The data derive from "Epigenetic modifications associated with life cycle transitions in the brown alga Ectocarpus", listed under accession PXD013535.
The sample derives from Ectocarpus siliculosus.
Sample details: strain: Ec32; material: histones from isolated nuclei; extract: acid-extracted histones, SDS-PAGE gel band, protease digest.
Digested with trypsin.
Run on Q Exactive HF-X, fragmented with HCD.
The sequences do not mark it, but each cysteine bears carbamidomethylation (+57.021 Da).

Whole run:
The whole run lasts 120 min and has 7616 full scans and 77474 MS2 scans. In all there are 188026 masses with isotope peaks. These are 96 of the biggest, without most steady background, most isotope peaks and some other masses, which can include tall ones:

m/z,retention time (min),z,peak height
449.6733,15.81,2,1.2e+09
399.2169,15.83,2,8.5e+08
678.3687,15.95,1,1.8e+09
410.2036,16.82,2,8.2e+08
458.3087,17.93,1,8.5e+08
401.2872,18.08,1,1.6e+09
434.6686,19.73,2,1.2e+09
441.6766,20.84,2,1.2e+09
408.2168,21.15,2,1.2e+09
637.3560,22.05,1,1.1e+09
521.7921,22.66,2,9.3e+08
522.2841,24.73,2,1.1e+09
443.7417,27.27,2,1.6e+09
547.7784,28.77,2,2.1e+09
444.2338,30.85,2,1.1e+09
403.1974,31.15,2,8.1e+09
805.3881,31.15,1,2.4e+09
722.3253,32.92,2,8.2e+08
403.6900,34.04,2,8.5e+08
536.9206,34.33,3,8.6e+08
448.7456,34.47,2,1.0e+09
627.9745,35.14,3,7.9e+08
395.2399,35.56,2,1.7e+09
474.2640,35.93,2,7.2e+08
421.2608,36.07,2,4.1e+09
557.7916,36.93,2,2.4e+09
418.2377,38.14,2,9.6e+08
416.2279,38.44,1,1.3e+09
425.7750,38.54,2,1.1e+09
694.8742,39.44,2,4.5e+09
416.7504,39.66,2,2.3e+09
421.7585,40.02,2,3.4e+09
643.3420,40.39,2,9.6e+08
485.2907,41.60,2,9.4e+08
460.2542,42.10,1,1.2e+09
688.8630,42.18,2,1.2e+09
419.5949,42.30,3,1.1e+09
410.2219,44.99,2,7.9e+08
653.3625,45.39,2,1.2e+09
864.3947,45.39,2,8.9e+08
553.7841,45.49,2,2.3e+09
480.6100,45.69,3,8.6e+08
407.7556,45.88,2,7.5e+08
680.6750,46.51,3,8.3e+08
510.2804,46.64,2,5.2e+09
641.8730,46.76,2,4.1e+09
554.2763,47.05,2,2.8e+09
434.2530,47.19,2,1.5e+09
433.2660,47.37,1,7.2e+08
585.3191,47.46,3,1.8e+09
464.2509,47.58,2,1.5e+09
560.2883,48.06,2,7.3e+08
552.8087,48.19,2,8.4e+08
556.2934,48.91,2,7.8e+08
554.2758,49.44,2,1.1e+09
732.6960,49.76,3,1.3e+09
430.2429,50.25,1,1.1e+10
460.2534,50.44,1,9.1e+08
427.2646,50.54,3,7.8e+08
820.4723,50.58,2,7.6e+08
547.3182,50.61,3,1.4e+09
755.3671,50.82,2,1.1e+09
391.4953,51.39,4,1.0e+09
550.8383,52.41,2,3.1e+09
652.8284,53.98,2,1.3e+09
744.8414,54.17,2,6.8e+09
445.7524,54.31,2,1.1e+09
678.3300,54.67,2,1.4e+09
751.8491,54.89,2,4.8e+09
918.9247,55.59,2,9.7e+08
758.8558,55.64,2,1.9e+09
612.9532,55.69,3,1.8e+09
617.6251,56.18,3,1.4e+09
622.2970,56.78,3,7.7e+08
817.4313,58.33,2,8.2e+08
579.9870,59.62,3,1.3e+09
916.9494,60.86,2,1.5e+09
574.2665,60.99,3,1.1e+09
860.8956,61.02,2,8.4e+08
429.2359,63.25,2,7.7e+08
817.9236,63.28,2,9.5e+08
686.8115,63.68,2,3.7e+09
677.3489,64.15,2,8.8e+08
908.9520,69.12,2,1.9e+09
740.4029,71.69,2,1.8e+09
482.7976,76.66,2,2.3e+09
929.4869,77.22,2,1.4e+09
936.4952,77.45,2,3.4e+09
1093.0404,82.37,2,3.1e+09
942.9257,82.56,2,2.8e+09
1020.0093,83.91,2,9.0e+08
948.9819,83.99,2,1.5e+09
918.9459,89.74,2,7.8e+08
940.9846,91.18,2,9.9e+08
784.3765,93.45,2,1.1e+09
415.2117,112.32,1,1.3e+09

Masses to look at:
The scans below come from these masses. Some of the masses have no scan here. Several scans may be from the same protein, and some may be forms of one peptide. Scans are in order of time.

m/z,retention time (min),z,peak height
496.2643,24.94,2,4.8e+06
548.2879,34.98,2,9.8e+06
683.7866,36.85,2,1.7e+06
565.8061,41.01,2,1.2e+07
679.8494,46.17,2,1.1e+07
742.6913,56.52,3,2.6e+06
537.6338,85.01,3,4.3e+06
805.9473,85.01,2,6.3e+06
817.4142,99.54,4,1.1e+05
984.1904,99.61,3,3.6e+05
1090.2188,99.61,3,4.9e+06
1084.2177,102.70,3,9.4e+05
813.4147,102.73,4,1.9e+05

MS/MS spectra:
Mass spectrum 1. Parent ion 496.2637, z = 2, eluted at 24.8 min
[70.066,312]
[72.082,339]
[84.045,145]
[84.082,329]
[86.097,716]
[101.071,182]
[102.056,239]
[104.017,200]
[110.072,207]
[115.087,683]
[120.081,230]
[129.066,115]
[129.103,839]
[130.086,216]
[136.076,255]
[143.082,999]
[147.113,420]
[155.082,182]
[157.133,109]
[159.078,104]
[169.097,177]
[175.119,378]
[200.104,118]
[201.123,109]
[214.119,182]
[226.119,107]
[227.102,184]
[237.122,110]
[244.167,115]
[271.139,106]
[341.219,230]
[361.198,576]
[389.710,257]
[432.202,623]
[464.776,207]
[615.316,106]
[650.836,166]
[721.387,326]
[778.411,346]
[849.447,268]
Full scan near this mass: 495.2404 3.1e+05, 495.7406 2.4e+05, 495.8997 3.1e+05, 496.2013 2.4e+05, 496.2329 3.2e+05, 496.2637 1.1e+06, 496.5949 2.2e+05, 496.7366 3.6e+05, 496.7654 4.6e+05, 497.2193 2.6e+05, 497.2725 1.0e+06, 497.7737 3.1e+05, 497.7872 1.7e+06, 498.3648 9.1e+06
Fragment annotation:
ion	m/z
b2	143.082
y1-H2O	129.103
a2	115.087
y7 2+	361.198
y1	147.113
y8	778.411
imm K-NH3	84.082
y7	721.387
imm P	70.066
y9	849.447
y8 2+	389.710
imm E	102.056
y3	341.219
y1-NH3	130.086
internal PE	227.102
b3	214.119
internal AG-CO	101.071
internal GP	155.082
imm E-H2O	84.045
internal AAG	200.104
internal AG	129.066
y2	244.167
internal AGP	226.119
b4	271.139
Ranked matches:
1. AAAGPEPGPPK | 99%

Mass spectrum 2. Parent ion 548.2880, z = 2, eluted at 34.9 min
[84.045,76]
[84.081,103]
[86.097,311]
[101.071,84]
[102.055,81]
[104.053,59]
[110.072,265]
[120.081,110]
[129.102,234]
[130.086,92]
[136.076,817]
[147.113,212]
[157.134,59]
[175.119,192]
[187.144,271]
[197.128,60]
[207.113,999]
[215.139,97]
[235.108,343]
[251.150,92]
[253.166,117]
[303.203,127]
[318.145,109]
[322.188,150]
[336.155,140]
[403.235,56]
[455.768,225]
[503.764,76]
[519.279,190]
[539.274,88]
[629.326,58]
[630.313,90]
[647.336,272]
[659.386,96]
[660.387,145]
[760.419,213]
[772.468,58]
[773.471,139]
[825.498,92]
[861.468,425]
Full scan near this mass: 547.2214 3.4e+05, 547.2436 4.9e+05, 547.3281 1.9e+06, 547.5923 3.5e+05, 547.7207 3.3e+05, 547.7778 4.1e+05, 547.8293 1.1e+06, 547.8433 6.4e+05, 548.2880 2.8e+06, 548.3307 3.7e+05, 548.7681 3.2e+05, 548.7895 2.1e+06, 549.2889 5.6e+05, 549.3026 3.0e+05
Fragment annotation:
ion	m/z
a2	207.113
imm Y	136.076
y8	861.468
b2	235.108
imm L/I	86.097
y6	647.336
internal TL-CO	187.144
y1-H2O	129.102
y7	760.419
y1	147.113
y5	519.279
b3	336.155
y3	303.203
b3-H2O	318.145
imm K-NH3	84.081
internal TL	215.139
y1-NH3	130.086
y6-NH3	630.313
imm Q	101.071
imm E	102.055
imm E-H2O	84.045
y9-H2O 2+	503.764
internal TL-H2O	197.128
y6-H2O	629.326
Ranked matches:
1. AYTLQSEGVK | 99%

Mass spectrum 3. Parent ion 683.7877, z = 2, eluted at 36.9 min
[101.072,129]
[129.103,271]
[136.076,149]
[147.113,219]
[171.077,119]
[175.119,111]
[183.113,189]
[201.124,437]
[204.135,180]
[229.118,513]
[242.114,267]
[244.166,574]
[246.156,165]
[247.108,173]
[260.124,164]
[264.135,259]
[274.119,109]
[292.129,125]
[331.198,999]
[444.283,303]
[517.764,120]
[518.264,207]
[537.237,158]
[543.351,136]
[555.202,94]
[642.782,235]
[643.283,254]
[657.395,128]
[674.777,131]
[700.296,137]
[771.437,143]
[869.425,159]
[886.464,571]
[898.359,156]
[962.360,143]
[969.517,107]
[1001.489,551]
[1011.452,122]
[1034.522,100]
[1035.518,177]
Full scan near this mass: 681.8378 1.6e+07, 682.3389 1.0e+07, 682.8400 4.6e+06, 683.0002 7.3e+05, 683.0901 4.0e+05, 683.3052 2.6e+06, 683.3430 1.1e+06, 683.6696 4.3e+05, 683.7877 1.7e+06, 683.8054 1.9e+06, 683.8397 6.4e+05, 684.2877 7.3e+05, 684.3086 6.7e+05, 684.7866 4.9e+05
Fragment annotation:
ion	m/z
y1-H2O	129.103
a2	264.135
y1	147.113
y2	204.135
y5	537.237
y8-CH4SO	898.359
imm Y	136.076
y8	962.360
y6	700.296
parent-H2O 2+	674.777
a1	101.072
b2	292.129
y9-CH4SO	1011.452
b2-H2O	274.119
Ranked matches:
1. QYIDM[Oxidation]YGEM[Oxidation]GK | 99%

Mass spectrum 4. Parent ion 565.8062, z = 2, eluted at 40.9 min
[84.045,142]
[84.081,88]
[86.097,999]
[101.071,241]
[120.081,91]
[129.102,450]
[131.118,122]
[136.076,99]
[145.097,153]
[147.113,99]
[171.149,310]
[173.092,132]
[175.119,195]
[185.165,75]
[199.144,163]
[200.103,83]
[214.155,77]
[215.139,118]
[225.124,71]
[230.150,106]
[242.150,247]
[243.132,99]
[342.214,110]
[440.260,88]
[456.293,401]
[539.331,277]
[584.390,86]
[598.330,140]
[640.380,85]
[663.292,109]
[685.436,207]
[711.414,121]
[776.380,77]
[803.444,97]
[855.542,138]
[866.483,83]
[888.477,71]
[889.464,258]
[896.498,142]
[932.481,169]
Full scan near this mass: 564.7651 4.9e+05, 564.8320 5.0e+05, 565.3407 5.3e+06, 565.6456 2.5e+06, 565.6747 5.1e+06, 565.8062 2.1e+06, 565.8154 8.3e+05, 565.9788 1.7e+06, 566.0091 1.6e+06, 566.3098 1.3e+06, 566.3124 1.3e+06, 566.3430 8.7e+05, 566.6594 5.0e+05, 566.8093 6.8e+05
Fragment annotation:
ion	m/z
imm L/I	86.097
y1-H2O	129.102
y8	889.464
b2	242.150
imm Q	101.071
imm E-H2O	84.045
y6	663.292
y1	147.113
imm K-NH3	84.081
y7	776.380
a2	214.155
b2-NH3	225.124
Ranked matches:
1. IQLINESEGK | 99%
Further peaks fit a co-eluting peptide: VLRDNIQGITKPAIR (3+, m/z 565.34): y1 175.119, y4 456.293, y5 584.390, b5 598.330, y6 685.436, b6 711.414, y8 855.542, b8 896.498

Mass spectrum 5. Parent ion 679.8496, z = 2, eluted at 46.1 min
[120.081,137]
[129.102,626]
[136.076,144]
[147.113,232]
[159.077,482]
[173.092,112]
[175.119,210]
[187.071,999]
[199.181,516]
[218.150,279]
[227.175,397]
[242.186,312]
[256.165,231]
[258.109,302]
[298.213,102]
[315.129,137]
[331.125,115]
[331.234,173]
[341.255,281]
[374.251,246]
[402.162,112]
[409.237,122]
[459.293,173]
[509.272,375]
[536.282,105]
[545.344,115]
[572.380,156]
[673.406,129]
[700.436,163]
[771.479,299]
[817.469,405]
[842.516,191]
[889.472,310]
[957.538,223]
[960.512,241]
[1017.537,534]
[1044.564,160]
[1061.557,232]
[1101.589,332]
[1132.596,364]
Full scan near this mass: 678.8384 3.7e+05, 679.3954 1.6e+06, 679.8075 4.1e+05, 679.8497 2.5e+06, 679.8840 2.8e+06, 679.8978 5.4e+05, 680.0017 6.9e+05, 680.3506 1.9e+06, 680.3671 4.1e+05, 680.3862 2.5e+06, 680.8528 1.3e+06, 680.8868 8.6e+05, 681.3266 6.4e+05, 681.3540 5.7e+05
Fragment annotation:
ion	m/z
b2	187.071
y1-H2O	129.102
a2	159.077
y11	1101.589
b3	258.109
y7	771.479
y2	218.150
y1	147.113
y9	957.538
y8	842.516
y4	459.293
y3	331.234
y6	700.436
y10	1044.564
y5	572.380
b4	315.129
internal AGSD	331.125
b5	402.162
Ranked matches:
1. DAAGSDAAQLQIAK | 99%
Further peaks fit a co-eluting peptide: LLATASEQGTVIR (2+, m/z 679.88): y1 175.119, b2 227.175, b3 298.213, y5 545.344, y8 889.472, y9 960.512, y10 1061.557, y11 1132.596

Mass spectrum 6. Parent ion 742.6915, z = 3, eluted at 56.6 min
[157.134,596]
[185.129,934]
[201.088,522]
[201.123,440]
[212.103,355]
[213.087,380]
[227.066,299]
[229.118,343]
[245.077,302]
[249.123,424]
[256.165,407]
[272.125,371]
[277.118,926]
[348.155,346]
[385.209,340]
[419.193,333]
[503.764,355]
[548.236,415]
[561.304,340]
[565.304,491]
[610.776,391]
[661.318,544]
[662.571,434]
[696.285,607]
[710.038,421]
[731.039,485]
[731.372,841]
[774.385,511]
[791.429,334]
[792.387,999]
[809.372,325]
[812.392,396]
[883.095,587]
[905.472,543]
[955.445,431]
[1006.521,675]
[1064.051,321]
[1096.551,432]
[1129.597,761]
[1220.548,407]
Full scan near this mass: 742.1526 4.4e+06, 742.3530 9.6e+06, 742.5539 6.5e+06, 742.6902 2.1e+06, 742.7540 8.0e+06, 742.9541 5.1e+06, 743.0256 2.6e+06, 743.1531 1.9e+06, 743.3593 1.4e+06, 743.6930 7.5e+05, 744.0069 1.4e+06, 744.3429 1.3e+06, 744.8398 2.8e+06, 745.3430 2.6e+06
Fragment annotation:
ion	m/z
b6	792.387
b8	1006.521
y6	696.285
b7	905.472
b6-H2O	774.385
y11	1220.548
y11 2+	610.776
b8 2+	503.764
y7	809.372
Ranked matches:
1. RYEITEITPDAQISEAM[Oxidation]DK | 90%

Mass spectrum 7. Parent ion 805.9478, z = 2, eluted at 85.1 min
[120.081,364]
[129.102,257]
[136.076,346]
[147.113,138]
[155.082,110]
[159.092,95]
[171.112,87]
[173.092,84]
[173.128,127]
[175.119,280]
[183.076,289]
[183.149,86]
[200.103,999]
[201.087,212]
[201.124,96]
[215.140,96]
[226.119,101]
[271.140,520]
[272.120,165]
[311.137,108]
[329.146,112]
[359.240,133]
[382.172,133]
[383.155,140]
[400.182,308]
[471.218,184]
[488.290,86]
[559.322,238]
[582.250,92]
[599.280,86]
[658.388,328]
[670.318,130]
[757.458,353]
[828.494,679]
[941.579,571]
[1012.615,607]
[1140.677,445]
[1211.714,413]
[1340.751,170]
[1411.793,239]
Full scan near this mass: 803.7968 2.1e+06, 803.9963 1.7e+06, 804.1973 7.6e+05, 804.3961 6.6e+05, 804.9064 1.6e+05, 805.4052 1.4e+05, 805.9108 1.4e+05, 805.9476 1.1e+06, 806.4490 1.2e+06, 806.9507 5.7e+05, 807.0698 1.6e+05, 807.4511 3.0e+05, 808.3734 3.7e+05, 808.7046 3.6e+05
Fragment annotation:
ion	m/z
b2	200.103
y8	828.494
y10	1012.615
y9	941.579
b3	271.140
y11	1140.677
y12	1211.714
y7	757.458
y6	658.388
b4	400.182
b2-NH3	183.076
y1	175.119
y14	1411.793
y5	559.322
internal AE	201.087
b5	471.218
y13	1340.751
b4-NH3	383.155
y3	359.240
b4-H2O	382.172
b7	670.318
internal QAE	329.146
internal QAE-H2O	311.137
b6-NH3	582.250
internal AV	171.112
b6	599.280
internal AE-CO	173.092
Ranked matches:
1. AQAEAQALAVVAEALR | 99%

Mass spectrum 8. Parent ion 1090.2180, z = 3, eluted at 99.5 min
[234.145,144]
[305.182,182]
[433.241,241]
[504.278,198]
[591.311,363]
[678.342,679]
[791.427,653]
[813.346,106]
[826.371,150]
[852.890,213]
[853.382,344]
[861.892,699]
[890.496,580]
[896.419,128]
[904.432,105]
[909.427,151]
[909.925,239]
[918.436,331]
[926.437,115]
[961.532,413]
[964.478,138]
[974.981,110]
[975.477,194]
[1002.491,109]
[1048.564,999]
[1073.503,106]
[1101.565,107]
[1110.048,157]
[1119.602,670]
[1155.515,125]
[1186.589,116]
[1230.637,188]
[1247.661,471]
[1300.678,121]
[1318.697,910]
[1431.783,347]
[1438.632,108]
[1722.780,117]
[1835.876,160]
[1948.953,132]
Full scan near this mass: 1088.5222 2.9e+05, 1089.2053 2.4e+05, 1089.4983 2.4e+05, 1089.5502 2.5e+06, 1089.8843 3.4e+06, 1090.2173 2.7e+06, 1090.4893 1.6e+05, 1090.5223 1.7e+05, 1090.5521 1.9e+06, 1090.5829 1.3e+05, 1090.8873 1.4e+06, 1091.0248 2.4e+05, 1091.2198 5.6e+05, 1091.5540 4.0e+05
Fragment annotation:
ion	m/z
y12	1048.564
y15	1318.697
b16 2+	861.892
y8	678.342
y13	1119.602
y9	791.427
y10	890.496
y14	1247.661
y11	961.532
y7	591.311
y16	1431.783
b16-NH3 2+	853.382
b17 2+	918.436
y5	433.241
b17-NH3 2+	909.925
b16-H2O 2+	852.890
y6	504.278
b18 2+ M+1	975.477
y14-NH3	1230.637
y3	305.182
b17	1835.876
b21 2+	1110.048
b17-H2O 2+	909.427
b15 2+	826.371
y2	234.145
b18	1948.953
b10	1155.515
y15-H2O	1300.678
b16	1722.780
b18 2+	974.981
b13	1438.632
Ranked matches:
1. SSNTM[Oxidation]LFSDRPADVNALIAQASAVLSSAGAASK as its M+2 isotope | 99%

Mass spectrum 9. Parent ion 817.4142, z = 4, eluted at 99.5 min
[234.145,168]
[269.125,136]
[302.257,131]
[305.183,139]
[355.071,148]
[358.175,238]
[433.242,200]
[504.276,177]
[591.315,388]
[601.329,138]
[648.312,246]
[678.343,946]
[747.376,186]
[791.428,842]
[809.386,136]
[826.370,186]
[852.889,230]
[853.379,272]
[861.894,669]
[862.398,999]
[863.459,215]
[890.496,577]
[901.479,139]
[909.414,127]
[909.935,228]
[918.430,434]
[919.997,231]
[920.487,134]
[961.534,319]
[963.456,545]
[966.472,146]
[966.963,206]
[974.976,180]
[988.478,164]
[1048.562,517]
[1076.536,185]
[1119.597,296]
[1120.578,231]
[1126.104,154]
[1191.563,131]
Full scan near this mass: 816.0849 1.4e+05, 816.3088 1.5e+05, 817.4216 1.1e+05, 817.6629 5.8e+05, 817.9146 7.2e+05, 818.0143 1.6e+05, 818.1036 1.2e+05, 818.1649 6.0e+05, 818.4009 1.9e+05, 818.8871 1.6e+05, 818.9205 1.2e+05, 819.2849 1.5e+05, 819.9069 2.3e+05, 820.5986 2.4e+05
Fragment annotation:
ion	m/z
b16 2+ M+1	862.398
y8	678.343
y9	791.428
b16 2+	861.894
y10	890.496
y12	1048.562
b17 2+	918.430
y7	591.315
y11	961.534
y13	1119.597
b16-NH3 2+	853.379
internal AQAS	358.175
b16-H2O 2+	852.889
y5	433.242
b15 2+	826.370
b18 2+	974.976
y6	504.276
y2	234.145
y24-NH3 2+	1126.104
b18-NH3 2+	966.472
y3	305.183
Ranked matches:
1. SSNTM[Oxidation]LFSDRPADVNALIAQASAVLSSAGAASK | 90%

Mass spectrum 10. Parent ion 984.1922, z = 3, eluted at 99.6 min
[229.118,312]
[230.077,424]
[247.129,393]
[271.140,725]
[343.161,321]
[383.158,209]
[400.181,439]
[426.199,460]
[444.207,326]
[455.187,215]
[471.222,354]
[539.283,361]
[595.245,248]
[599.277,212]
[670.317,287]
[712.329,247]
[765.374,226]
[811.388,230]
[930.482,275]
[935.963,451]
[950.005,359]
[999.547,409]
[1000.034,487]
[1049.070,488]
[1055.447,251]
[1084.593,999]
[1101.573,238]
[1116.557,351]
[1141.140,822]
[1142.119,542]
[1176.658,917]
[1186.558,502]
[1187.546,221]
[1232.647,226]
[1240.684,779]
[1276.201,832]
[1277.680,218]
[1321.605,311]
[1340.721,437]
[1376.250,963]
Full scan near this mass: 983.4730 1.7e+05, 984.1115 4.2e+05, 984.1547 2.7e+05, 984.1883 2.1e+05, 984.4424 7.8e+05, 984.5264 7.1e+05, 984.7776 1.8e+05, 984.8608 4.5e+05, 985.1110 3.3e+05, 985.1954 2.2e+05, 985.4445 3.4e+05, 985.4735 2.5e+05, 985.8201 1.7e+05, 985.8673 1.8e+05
Relative to scan 7, this peptide measures about 1339.67 Da heavier. Shared peaks include scan 7's b3, b4, b5, b6 and b7.
Fragment annotation:
ion	m/z
y22 2+	1084.593
y28 2+	1376.250
y24 2+	1176.658
y26 2+	1276.201
y23 2+	1141.140
y25 2+	1240.684
b3	271.140
y21 2+	1049.070
b4	400.181
y27 2+	1340.721
y20 2+	999.547
y19 2+	950.005
b5	471.222
b7	670.317
y11	1101.573
b6	599.277
b4-NH3	383.158
Ranked matches:
1. AQAEAQALAVVAEALRDAAGSDAAQLQIAK | 90%

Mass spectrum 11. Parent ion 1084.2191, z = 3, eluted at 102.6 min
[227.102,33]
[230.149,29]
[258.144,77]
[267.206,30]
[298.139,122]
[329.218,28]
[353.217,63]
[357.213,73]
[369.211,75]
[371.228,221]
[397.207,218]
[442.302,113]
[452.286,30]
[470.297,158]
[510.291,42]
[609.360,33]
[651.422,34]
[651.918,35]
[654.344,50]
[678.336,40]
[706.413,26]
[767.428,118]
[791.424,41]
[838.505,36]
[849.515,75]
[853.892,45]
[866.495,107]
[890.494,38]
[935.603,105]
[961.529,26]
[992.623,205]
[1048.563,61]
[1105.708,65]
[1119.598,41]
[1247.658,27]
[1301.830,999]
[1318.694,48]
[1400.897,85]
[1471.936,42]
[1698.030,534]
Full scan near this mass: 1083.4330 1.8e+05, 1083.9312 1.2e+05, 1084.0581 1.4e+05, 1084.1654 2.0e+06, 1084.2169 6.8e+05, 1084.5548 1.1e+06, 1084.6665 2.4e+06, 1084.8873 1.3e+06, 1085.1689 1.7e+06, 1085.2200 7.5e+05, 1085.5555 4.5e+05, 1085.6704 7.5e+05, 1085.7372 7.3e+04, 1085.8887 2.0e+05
Against scan 9, the neutral mass is about 15.99 Da lighter. Shared peaks include scan 9's y8, y9, y10, y11, y12 and y13. Shifted by that mass, divided by the ion's charge: that scan's b16 2+ to 853.892.
Fragment annotation:
ion	m/z
y12	1048.563
y15	1318.694
b16 2+	853.892
y9	791.424
y13	1119.598
y8	678.336
y10	890.494
y14	1247.658
y11	961.529
Ranked matches:
1. SSNTMLFSDRPADVNALIAQASAVLSSAGAASK | 90%
Further peaks fit a co-eluting peptide: IVTGVPEAVPVIGPPIVQLLR (2+, m/z 1084.17): b4 371.228, b5 470.297, b8 767.428, b9 866.495, y8 935.603, y9 992.623, y10 1105.708, y12 1301.830, y13 1400.897, y14 1471.936, y16 1698.030

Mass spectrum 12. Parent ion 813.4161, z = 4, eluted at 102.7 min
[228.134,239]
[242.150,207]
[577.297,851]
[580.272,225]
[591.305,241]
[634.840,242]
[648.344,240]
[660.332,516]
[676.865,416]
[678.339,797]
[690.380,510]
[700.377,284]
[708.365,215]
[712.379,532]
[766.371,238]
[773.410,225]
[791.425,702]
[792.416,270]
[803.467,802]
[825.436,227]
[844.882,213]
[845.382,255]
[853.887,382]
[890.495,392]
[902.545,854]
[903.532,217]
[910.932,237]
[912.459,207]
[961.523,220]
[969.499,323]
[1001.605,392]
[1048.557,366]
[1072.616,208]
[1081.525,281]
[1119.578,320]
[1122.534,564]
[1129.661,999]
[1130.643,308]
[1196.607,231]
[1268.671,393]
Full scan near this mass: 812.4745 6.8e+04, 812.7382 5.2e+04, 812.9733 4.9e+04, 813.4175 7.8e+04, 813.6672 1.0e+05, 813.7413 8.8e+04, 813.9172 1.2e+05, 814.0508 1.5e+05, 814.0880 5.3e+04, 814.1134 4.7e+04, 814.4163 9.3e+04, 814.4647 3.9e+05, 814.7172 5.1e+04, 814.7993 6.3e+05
Same neutral mass as scan 11, in a different charge state and at about the same time. Shared peaks include that scan's b16 2+, y8, y9, y10, y11, y12 and y13.
Fragment annotation:
ion	m/z
y8	678.339
y9	791.425
y8-H2O	660.332
y10	890.495
b16 2+	853.887
y12	1048.557
y13	1119.578
b16-NH3 2+	845.382
y7	591.305
y9-H2O	773.410
y11	961.523
b16-H2O 2+	844.882
Ranked matches:
1. SSNTMLFSDRPADVNALIAQASAVLSSAGAASK | 90%

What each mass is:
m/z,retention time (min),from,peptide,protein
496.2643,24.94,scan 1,AAAGPEPGPPK,Band 7 domain-containing protein (D8LIQ8)
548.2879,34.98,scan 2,AYTLQSEGVK,Band 7 domain-containing protein (D8LIQ8)
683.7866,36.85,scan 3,QYIDM[Oxidation]YGEM[Oxidation]GK,Band 7 domain-containing protein (D8LIQ8)
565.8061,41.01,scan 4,IQLINESEGK,Band 7 domain-containing protein (D8LIQ8)
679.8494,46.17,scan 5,DAAGSDAAQLQIAK,Band 7 domain-containing protein (D8LIQ8)
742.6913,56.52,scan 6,RYEITEITPDAQISEAM[Oxidation]DK,Band 7 domain-containing protein (D8LIQ8)
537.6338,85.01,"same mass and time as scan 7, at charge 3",AQAEAQALAVVAEALR,Band 7 domain-containing protein (D8LIQ8)
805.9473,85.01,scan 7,AQAEAQALAVVAEALR,Band 7 domain-containing protein (D8LIQ8)
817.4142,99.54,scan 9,SSNTM[Oxidation]LFSDRPADVNALIAQASAVLSSAGAASK,Band 7 domain-containing protein (D8LIQ8)
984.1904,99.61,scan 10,AQAEAQALAVVAEALRDAAGSDAAQLQIAK,Band 7 domain-containing protein (D8LIQ8)
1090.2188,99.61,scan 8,SSNTM[Oxidation]LFSDRPADVNALIAQASAVLSSAGAASK as its M+2 isotope,Band 7 domain-containing protein (D8LIQ8)
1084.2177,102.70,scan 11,SSNTMLFSDRPADVNALIAQASAVLSSAGAASK,Band 7 domain-containing protein (D8LIQ8)
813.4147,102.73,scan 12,SSNTMLFSDRPADVNALIAQASAVLSSAGAASK,Band 7 domain-containing protein (D8LIQ8)

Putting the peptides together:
- Scans 1, 2, 3, 4, 5, 6, 7, 8, 9, 10, 11 and 12: 9 peptides of Band 7 domain-containing protein (Esi_0224_0002, D8LIQ8). These scans cover residues 246-264, 285-304 and 334-418 of its 426 residues.